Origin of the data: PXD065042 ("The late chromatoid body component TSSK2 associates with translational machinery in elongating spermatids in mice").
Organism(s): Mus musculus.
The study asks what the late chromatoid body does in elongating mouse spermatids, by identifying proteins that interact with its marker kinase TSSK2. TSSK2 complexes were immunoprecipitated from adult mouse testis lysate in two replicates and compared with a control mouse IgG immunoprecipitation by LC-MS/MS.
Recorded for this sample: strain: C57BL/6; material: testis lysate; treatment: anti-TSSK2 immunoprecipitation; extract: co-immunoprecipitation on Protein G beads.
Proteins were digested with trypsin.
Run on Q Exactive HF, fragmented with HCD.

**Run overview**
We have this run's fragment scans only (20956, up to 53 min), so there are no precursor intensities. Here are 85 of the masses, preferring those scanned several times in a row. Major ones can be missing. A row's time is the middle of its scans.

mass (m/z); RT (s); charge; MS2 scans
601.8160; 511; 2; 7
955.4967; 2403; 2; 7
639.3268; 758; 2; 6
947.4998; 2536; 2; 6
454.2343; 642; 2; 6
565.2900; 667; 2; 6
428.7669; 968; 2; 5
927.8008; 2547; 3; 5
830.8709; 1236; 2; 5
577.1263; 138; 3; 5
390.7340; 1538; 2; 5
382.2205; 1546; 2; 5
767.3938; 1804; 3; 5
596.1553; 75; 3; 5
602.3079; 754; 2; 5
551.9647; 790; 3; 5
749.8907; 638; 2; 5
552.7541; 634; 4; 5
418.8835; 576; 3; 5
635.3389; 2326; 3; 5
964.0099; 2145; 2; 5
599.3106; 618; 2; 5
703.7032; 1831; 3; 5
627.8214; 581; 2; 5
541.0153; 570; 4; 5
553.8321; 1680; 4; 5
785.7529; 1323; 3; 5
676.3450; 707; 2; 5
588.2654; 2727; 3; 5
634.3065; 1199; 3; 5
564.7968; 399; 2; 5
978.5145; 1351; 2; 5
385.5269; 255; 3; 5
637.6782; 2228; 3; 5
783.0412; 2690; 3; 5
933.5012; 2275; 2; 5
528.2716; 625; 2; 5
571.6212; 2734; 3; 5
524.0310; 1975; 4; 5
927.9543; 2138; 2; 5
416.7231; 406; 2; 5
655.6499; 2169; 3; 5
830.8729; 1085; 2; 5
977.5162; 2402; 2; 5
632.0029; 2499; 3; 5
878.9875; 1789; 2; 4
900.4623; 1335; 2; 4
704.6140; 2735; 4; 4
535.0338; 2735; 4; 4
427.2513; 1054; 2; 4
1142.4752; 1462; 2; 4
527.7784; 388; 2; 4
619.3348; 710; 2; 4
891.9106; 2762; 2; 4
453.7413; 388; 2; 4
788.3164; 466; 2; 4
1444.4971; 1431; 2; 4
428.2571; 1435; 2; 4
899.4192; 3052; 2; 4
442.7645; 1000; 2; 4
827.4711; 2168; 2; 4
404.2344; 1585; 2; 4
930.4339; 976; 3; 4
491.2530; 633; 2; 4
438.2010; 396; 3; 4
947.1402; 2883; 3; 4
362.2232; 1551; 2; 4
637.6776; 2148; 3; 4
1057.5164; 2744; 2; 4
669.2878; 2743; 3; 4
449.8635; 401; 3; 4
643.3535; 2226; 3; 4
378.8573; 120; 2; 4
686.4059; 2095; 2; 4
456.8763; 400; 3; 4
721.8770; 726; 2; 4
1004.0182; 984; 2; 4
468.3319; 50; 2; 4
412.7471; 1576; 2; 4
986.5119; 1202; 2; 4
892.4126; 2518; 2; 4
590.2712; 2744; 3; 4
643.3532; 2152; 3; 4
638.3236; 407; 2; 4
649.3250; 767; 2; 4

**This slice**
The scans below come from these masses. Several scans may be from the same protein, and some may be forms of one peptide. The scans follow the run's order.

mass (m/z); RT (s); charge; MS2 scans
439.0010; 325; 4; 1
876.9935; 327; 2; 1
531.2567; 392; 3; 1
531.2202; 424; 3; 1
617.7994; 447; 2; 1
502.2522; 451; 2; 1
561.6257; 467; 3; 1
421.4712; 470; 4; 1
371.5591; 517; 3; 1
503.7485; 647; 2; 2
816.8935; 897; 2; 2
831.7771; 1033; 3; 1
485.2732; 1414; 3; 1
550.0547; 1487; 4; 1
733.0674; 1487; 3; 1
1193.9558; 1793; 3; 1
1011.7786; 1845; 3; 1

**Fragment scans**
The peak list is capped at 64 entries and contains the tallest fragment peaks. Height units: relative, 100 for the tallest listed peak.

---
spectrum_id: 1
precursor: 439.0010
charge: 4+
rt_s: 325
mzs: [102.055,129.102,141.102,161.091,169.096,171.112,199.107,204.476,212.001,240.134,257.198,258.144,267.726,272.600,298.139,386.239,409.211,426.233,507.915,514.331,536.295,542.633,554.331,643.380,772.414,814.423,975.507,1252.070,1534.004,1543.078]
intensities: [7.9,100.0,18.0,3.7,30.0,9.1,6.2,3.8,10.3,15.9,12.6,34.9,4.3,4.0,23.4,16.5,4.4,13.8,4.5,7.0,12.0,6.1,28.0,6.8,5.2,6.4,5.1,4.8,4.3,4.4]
Matched peaks:
imm. E: 102.055
y2: 161.091
y3-H2O: 240.134
y3: 258.144
int(PAE): 298.139
y4: 386.239
b4-NH3: 409.211
b4: 426.233
y5: 514.331
y10++: 536.295
b5: 554.331
y6: 643.380
y7: 772.414
Likeliest peptide: KPAEKKPTTEEKKPAA
Match confidence: secure, 99%
Source protein: Large ribosomal subunit protein uL4 (Rpl4, Q9D8E6)

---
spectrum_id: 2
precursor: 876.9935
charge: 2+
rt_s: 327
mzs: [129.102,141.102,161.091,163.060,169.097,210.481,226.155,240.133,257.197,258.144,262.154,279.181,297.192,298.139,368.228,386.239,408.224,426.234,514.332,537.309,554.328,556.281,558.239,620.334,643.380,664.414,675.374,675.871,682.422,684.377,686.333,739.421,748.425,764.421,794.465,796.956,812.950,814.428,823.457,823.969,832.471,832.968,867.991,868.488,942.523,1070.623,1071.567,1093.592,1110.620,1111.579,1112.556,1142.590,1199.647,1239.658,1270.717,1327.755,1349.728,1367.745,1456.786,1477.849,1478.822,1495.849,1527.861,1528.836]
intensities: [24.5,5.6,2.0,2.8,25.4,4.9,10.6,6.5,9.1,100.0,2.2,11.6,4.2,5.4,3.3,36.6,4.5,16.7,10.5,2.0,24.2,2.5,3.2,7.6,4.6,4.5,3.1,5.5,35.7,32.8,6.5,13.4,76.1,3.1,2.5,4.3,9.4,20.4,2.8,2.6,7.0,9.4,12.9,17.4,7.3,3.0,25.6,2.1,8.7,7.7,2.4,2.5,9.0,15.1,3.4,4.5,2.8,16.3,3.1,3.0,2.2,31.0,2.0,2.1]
Same neutral mass as scan 1, at another charge and at about the same time. Recurring here: scan 1's b4, b5, y2, y3, y4, y5 and y6.
Matched peaks:
int(PA-CO): 141.102
y2: 161.091
int(PA): 169.097
b2: 226.155
y3-H2O: 240.133
int(KK): 257.197
y3: 258.144
b3-H2O: 279.181
b3: 297.192
int(PAE): 298.139
y4-H2O: 368.228
y4: 386.239
b4-H2O: 408.224
b4: 426.234
y5: 514.332
b5-NH3: 537.309
b5: 554.328
int(PTTEE): 558.239
b11++: 620.334
y6: 643.380
b6-H2O: 664.414
b12-H2O++: 675.374
b12-NH3++: 675.871
b6: 682.422
b12++: 684.377
int(PTTEEK): 686.333
b13-H2O++: 739.421
b13++: 748.425
y14++: 764.421
b14++: 796.956
y15++: 812.950
b15-H2O++: 823.457
b15++: 832.471
b15++ M+1: 832.968
p-H2O++: 867.991
p-NH3++: 868.488
y10: 1071.567
b10-NH3: 1093.592
b10: 1110.620
y11: 1199.647
b11: 1239.658
y12: 1327.755
b12-H2O: 1349.728
b12: 1367.745
y13: 1456.786
b13-H2O: 1477.849
b13-NH3: 1478.822
b13: 1495.849
Likeliest peptide: KPAEKKPTTEEKKPAA
Match confidence: probable, 90%
Source protein: Large ribosomal subunit protein uL4 (Rpl4, Q9D8E6)

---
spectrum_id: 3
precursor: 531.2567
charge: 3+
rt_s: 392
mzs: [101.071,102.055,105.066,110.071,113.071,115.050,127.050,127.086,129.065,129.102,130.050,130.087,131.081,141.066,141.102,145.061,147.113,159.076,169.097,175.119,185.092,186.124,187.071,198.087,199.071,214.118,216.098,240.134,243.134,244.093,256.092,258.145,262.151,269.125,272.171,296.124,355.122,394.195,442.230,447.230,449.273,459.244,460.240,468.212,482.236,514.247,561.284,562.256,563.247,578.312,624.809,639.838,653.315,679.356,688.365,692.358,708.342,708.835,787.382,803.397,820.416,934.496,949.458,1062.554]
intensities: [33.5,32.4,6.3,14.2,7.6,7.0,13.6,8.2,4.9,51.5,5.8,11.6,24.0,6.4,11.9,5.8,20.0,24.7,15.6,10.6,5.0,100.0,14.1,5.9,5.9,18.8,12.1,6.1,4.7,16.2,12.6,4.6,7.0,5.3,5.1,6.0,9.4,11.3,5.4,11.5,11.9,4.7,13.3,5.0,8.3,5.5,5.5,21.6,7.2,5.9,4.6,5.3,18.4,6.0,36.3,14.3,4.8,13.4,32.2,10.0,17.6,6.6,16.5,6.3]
Matched peaks:
imm. Q: 101.071
imm. E: 102.055
y1-H2O: 129.102
y1-NH3: 130.087
a2: 131.081
b2-H2O: 141.066
y1: 147.113
b2: 159.076
int(GGE): 244.093
b3-H2O: 269.125
y4: 449.273
y5-NH3: 561.284
y5: 578.312
y11++: 624.809
y12++: 653.315
y6: 692.358
y13-H2O++: 708.342
y13-NH3++: 708.835
y7-NH3: 803.397
y7: 820.416
y8: 949.458
Likeliest peptide: ASQGGELEQNESSKK
Match confidence: secure, 99%
Source protein: Selenocysteine insertion sequence-binding protein 2 (Secisbp2, Q3U1C4)

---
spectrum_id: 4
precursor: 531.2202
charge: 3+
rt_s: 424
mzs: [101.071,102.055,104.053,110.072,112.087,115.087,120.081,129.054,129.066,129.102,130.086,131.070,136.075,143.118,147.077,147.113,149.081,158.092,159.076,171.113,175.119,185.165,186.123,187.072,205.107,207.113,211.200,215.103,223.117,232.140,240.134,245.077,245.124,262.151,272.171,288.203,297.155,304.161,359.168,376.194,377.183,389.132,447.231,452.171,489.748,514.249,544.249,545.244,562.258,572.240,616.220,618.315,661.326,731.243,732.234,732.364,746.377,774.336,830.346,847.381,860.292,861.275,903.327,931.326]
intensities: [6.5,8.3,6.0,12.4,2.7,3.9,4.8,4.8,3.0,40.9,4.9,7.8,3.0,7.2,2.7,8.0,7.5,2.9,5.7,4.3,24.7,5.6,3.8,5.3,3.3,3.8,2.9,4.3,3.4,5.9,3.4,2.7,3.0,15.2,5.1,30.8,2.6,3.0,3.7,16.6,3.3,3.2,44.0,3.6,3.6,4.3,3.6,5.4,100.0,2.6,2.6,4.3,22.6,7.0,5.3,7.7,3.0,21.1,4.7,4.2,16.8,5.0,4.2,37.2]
Matched peaks:
imm. Q: 101.071
imm. E: 102.055
imm. M: 104.053
imm. R-NH3: 112.087
y1-NH3: 158.092
y1: 175.119
y2: 288.203
b4-NH3: 452.171
b5: 616.220
y6: 732.364
y7-NH3: 830.346
y7: 847.381
b7: 860.292
Likeliest peptide: [Gln->pyro-Glu]-QEIDM[Oxidation]EDEEADLR
Match confidence: probable, 90%
Source protein: Ataxin-3 (Atxn3, Q9CVD2)

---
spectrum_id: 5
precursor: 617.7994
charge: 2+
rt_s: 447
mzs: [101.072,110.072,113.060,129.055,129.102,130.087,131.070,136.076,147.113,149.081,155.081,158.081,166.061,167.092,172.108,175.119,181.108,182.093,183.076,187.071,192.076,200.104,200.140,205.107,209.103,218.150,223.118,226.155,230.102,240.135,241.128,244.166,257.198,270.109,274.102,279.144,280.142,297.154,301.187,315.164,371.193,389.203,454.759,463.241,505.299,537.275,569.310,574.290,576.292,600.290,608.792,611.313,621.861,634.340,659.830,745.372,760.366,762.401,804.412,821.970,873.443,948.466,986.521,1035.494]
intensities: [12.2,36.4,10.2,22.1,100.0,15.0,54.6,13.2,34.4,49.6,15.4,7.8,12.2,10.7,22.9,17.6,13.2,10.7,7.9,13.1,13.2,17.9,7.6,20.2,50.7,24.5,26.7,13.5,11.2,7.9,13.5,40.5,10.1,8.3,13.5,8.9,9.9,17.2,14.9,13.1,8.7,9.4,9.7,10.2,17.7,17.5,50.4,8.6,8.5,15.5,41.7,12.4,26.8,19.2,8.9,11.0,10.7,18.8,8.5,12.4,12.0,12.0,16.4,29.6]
Matched peaks:
a1: 101.072
y1-H2O: 129.102
y1-NH3: 130.087
y1: 147.113
a2: 172.108
b2-H2O: 182.093
b2-NH3: 183.076
b2: 200.104
y2-H2O: 200.140
y2: 218.150
b3-NH3: 270.109
int(SGE): 274.102
y5: 505.299
p-H2O++: 608.792
y6: 634.340
y7-NH3: 745.372
y7: 762.401
y9: 948.466
y10: 1035.494
Likeliest peptide: QASGEQESSLAK
Match confidence: secure, 99%
Source protein: Uncharacterized protein (8030474K03Rik, Q8BZY1)

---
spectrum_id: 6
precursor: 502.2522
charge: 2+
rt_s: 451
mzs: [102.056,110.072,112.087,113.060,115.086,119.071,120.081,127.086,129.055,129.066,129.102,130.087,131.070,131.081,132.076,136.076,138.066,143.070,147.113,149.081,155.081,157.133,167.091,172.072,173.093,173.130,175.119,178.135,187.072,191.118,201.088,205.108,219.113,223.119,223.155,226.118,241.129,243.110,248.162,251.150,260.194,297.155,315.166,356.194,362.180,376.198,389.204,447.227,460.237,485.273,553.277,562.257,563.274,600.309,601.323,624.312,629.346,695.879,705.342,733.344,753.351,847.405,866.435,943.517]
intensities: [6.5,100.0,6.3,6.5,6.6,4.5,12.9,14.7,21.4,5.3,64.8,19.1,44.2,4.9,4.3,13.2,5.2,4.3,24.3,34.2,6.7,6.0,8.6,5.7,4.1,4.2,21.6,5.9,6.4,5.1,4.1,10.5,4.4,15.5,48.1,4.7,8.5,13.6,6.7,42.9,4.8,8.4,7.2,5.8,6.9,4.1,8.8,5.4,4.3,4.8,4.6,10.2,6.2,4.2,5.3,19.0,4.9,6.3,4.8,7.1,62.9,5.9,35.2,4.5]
Matched peaks:
imm. E: 102.056
imm. H: 110.072
imm. R-NH3: 112.087
imm. Y: 136.076
int(EA-CO): 173.093
y1: 175.119
int(EA): 201.088
a2: 223.155
b4++: 226.118
b2: 251.150
b3-H2O: 362.180
y4: 553.277
y5: 624.312
y6: 753.351
y7: 866.435
Likeliest peptide: HLEAYSQR
Match confidence: secure, 99%
Source protein: Selenocysteine insertion sequence-binding protein 2 (Secisbp2, Q3U1C4)

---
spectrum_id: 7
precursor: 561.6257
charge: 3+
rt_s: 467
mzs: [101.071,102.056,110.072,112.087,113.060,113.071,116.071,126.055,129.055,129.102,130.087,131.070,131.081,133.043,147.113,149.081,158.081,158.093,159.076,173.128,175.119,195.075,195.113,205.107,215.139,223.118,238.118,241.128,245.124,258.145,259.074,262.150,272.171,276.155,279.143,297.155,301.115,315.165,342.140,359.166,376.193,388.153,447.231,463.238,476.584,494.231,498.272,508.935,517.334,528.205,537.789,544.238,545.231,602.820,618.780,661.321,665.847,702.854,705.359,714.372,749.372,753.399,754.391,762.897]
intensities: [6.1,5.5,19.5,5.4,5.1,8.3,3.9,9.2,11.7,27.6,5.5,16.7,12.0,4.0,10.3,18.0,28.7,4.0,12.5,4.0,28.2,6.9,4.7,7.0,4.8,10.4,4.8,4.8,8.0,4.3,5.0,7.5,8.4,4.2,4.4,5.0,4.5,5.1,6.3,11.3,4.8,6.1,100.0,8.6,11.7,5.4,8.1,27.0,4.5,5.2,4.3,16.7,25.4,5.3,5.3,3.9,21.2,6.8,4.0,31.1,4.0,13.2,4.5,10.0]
Matched peaks:
imm. Q: 101.071
imm. E: 102.056
y1-H2O: 129.102
y1-NH3: 130.087
a2: 131.081
y1: 147.113
b2: 159.076
b3-H2O: 238.118
y2-H2O: 258.145
y2: 276.155
y12+++: 476.584
y13+++: 508.935
y4: 517.334
y11++: 665.847
y12-H2O++: 705.359
y12++: 714.372
y13-NH3++: 754.391
y13++: 762.897
Likeliest peptide: GTPPPSDQEKELKEK
Match confidence: probable, 90%
Source protein: Serine beta-lactamase-like protein LACTB, mitochondrial (Lactb, Q9EP89)

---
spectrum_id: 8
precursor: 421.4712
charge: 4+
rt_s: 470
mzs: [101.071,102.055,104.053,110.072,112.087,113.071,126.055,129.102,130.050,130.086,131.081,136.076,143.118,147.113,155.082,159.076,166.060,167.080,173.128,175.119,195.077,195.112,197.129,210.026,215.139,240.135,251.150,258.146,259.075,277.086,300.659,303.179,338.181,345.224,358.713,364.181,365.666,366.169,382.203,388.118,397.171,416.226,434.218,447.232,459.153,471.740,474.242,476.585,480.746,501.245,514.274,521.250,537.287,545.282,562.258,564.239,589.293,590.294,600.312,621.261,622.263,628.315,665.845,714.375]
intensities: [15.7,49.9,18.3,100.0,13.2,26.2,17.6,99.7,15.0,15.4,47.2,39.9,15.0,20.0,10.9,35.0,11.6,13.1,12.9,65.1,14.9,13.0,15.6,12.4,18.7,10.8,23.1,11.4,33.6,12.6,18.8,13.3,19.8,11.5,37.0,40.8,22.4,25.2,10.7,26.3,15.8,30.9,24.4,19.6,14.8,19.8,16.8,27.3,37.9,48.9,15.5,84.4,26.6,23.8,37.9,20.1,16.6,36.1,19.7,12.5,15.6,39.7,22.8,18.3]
The same neutral mass as scan 7, at another charge and at about the same time. The peaks in common include that scan's b2, y1, y11++, y12++ and y12+++.
Matched peaks:
imm. Q: 101.071
imm. E: 102.055
y1-H2O: 129.102
y1-NH3: 130.086
a2: 131.081
y1: 147.113
b2: 159.076
y2-H2O: 258.146
y12+++: 476.585
y11++: 665.845
y12++: 714.375
Likeliest peptide: GTPPPSDQEKELKEK
Match confidence: probable, 90%
Source protein: Serine beta-lactamase-like protein LACTB, mitochondrial (Lactb, Q9EP89)

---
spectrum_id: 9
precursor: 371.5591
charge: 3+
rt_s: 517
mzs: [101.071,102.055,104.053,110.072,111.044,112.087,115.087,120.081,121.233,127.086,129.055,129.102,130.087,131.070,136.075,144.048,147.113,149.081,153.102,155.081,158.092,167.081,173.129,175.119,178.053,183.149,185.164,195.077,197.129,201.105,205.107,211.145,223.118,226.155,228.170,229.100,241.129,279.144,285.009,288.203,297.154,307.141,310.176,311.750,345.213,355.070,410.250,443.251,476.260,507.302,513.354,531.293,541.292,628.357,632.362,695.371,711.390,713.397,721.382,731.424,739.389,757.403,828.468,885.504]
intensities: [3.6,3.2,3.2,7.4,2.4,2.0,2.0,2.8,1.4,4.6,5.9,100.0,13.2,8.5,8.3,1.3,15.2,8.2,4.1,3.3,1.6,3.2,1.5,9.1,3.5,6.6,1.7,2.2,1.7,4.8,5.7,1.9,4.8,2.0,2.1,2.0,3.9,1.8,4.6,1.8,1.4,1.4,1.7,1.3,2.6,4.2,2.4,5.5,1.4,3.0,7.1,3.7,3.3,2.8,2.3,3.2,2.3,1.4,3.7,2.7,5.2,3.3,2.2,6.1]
Matched peaks:
imm. M: 104.053
imm. R-NH3: 112.087
y1-H2O: 129.102
y1-NH3: 130.087
y1: 147.113
b2-NH3: 211.145
b2: 228.170
y3: 345.213
y8++: 443.251
y4: 476.260
y9++: 507.302
y5: 632.362
y6: 731.424
y7: 828.468
y8: 885.504
Likeliest peptide: VKGPVRMPTK
Match confidence: secure, 99%
Source protein: Small ribosomal subunit protein uS10 (Rps20, P60867)

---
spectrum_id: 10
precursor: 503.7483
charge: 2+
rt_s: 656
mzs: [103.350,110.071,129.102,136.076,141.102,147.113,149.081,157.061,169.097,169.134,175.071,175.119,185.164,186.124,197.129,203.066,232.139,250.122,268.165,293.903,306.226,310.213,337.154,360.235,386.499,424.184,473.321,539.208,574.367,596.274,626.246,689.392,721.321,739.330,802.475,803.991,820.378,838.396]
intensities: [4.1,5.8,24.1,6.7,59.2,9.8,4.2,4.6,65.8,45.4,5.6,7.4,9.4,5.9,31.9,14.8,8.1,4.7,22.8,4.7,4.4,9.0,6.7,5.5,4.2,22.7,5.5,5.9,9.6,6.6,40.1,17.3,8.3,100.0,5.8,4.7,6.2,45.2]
Matched peaks: none
Likeliest peptide: unidentified

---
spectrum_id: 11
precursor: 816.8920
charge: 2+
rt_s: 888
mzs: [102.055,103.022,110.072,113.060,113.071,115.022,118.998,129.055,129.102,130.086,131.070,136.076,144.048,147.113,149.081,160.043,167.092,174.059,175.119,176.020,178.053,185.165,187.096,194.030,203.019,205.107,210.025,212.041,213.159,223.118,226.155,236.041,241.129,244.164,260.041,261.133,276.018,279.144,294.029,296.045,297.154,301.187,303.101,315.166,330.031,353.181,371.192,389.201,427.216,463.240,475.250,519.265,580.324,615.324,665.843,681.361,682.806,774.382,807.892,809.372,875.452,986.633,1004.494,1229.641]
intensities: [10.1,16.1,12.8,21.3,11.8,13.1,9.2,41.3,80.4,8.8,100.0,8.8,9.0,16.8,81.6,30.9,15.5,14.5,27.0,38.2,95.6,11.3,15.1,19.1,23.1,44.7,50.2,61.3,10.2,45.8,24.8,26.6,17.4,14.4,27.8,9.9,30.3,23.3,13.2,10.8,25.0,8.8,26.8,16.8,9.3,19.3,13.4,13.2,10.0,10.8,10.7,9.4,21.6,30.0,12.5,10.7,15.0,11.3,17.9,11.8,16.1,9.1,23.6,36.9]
Matched peaks:
imm. E: 102.055
y1-H2O: 129.102
y1-NH3: 130.086
y1: 147.113
b1: 174.059
y2-H2O: 226.155
y2: 244.164
y3: 301.187
b2: 303.101
y4-NH3: 371.192
y5: 475.250
y12++: 615.324
y13++: 665.843
p-H2O++: 807.892
y9: 875.452
y10: 1004.494
y12: 1229.641
Likeliest peptide: [Acetyl]-METPKETAVESSGPK
Match confidence: secure, 99%
Source protein: Spectrin alpha chain, erythrocytic 1 (Spta1, P08032)

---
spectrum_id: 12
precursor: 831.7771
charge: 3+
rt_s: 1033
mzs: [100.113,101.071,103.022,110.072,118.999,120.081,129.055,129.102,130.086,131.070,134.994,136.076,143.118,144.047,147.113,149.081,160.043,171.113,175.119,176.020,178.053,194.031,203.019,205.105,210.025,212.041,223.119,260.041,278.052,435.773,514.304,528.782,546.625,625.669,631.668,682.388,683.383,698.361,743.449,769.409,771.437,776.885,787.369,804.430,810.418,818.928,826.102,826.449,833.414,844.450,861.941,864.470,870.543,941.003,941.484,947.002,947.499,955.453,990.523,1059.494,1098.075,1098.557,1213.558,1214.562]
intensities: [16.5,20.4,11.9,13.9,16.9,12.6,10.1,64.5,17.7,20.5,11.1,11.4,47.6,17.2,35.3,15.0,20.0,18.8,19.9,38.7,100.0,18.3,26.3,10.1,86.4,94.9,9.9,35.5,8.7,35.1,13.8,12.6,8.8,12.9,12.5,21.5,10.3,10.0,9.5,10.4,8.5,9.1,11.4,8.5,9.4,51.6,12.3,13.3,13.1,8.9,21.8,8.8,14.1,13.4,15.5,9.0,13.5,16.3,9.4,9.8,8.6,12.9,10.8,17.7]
Matched peaks: none
Likeliest peptide: none found

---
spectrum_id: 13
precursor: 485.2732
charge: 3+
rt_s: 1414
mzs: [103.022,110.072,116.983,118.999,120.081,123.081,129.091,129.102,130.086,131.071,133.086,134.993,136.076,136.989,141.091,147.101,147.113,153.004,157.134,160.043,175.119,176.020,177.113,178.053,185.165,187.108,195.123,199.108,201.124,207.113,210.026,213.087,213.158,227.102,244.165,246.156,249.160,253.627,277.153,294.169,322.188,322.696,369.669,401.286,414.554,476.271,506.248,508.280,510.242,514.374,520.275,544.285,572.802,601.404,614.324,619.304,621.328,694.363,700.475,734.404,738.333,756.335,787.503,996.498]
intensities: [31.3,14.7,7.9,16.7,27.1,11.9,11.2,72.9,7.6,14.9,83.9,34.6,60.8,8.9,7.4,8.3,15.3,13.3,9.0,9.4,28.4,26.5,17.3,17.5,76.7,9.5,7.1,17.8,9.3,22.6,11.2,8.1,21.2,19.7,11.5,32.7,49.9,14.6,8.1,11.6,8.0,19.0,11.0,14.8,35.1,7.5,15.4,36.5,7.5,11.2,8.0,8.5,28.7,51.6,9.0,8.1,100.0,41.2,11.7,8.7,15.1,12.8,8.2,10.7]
Matched peaks:
y1: 175.119
a2: 185.165
b2: 213.158
y2: 246.156
y5++: 322.696
y10+++: 414.554
y8++: 508.280
y9++: 572.802
y10++: 621.328
Likeliest peptide: VLPELEEIREAR
Match confidence: secure, 99%
Source protein: Spectrin alpha chain, erythrocytic 1 (Spta1, P08032)

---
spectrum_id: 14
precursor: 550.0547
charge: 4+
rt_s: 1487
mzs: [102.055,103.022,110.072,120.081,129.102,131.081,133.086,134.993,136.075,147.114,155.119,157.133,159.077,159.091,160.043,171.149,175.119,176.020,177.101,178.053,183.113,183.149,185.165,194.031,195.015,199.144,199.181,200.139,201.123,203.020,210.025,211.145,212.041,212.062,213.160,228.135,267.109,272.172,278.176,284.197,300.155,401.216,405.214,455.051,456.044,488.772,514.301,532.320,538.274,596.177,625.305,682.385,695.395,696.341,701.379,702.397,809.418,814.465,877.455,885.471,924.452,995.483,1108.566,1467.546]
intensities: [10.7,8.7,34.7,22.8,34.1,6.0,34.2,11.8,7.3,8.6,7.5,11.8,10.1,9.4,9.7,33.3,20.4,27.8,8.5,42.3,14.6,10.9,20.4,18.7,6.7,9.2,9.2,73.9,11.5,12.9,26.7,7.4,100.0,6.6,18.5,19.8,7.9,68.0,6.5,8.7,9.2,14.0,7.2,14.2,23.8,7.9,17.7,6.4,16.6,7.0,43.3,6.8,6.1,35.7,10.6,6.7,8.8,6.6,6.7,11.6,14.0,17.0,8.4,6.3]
Matched peaks:
imm. E: 102.055
imm. H: 110.072
y1: 175.119
a2: 200.139
b2: 228.135
y2: 272.172
int(LAD): 300.155
y3: 401.216
y7++: 405.214
b8++: 488.772
y4: 538.274
y5: 625.305
y6: 696.341
y7: 809.418
b7: 877.455
y8: 924.452
y9: 995.483
y10: 1108.566
Likeliest peptide: NLLNRHEVILADIASHEPR
Match confidence: secure, 99%
Source protein: Spectrin alpha chain, erythrocytic 1 (Spta1, P08032)

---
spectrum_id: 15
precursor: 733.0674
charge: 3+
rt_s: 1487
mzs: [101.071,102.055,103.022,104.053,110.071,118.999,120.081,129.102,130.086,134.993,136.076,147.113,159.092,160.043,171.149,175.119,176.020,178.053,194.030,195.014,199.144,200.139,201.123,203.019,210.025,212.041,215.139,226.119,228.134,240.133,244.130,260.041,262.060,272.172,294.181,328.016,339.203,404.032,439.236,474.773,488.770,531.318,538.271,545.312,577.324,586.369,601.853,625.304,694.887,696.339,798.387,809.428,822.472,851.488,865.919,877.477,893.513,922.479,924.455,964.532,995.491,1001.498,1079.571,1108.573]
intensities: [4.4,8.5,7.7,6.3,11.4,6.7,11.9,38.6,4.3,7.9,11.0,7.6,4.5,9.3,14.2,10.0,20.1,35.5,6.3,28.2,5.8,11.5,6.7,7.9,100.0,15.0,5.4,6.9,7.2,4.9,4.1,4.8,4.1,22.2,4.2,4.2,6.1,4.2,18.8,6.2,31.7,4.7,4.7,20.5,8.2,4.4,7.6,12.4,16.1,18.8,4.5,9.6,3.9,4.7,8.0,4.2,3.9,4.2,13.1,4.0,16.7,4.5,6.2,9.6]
The same neutral mass as scan 14, at another charge and at about the same time. The peaks in common include that scan's y2, y4, y5, y6, y7, y8, y9 and y10.
Matched peaks:
imm. E: 102.055
imm. H: 110.071
y1: 175.119
a2: 200.139
b2: 228.134
y2: 272.172
b7++: 439.236
b8++: 488.770
y4: 538.271
b9++: 545.312
b10++: 601.853
y5: 625.304
b12++: 694.887
y6: 696.339
y7: 809.428
y8: 924.455
y9: 995.491
y10: 1108.573
Likeliest peptide: NLLNRHEVILADIASHEPR
Match confidence: secure, 99%
Source protein: Spectrin alpha chain, erythrocytic 1 (Spta1, P08032)

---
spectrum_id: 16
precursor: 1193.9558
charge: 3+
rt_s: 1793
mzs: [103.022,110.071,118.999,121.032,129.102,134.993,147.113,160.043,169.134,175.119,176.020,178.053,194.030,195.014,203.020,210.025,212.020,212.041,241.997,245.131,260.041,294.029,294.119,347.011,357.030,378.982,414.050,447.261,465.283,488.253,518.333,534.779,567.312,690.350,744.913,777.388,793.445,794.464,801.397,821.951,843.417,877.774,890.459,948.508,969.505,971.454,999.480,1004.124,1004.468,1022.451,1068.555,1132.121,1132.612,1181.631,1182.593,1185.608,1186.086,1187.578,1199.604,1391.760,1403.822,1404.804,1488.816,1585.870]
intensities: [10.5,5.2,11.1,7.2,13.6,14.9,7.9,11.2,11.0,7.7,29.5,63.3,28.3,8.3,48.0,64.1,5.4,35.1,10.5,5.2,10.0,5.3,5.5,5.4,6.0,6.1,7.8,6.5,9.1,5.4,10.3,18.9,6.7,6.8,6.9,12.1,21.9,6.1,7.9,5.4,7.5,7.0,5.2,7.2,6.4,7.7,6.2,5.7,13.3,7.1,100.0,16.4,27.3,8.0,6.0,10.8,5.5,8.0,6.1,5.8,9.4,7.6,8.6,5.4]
Matched peaks:
y1: 175.119
y5: 488.253
int(PPPLI): 518.333
y11++: 534.779
b6: 567.312
y15++: 744.913
y16++: 793.445
y8: 801.397
y17++: 821.951
b10: 948.508
y11: 1068.555
y12: 1181.631
y24-NH3++: 1185.608
b24++: 1199.604
y14: 1391.760
y15: 1488.816
y16: 1585.870
Likeliest peptide: APLLGDGPRAPFNQEGQSTGPPPLIPGLGQQGAQGR isolated at M+1
Match confidence: probable, 85%
Source protein: pre-mRNA 3' end processing protein WDR33 (Wdr33, Q8K4P0)

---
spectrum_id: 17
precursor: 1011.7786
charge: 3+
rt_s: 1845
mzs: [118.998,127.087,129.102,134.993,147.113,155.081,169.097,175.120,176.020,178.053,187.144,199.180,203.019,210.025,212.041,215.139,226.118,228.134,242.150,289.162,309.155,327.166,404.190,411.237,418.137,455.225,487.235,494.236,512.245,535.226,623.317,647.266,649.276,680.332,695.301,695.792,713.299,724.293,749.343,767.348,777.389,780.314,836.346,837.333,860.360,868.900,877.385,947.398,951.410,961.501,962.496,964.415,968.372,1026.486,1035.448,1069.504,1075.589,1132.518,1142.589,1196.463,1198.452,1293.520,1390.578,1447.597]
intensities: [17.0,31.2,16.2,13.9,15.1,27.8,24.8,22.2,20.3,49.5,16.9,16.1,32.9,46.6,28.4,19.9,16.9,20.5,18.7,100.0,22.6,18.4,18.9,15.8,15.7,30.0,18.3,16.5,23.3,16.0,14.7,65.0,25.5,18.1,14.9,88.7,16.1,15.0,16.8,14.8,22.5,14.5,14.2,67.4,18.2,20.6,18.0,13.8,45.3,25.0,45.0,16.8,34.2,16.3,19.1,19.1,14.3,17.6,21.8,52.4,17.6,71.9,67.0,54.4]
Matched peaks: none
Likeliest peptide: unassigned
Seems to contain ions of: GAINMGDAFSPAPAGTQGPPPMMGMNMNNR (3+), giving y1 175.120, b3 242.150, y2 289.162, b5 487.235, y7 836.346, b9 877.385, b10 964.415

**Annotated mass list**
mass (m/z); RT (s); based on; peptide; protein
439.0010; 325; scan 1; KPAEKKPTTEEKKPAA; Rpl4
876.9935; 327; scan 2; KPAEKKPTTEEKKPAA; Rpl4
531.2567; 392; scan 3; ASQGGELEQNESSKK; Secisbp2
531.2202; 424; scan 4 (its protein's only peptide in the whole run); [Gln->pyro-Glu]-QEIDM[Oxidation]EDEEADLR; Atxn3 (rests on one peptide)
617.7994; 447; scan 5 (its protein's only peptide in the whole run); QASGEQESSLAK; Uncharacterized protein (Q8BZY1) (rests on one peptide)
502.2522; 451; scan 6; HLEAYSQR; Secisbp2
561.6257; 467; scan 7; GTPPPSDQEKELKEK; Lactb
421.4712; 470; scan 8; GTPPPSDQEKELKEK; Lactb
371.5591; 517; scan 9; VKGPVRMPTK; Rps20
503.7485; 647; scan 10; unlabelled; -
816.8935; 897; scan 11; [Acetyl]-METPKETAVESSGPK; Spta1
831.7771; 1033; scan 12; unlabelled; -
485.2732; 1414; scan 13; VLPELEEIREAR; Spta1
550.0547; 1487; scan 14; NLLNRHEVILADIASHEPR; Spta1
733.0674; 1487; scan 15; NLLNRHEVILADIASHEPR; Spta1
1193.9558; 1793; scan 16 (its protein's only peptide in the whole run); APLLGDGPRAPFNQEGQSTGPPPLIPGLGQQGAQGR isolated at M+1; Wdr33 (rests on one peptide)
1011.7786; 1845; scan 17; unlabelled; -

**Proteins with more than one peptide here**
- Scans 3 and 6: 2 peptides of Selenocysteine insertion sequence-binding protein 2 (Secisbp2, Q3U1C4). These scans cover residues 366-380 and 831-838 of its 858 residues.
- Scans 11, 13, 14 and 15: 3 peptides of Spectrin alpha chain, erythrocytic 1 (Spta1, P08032). These scans cover residues 1-15, 105-116 and 828-846 of its 2415 residues.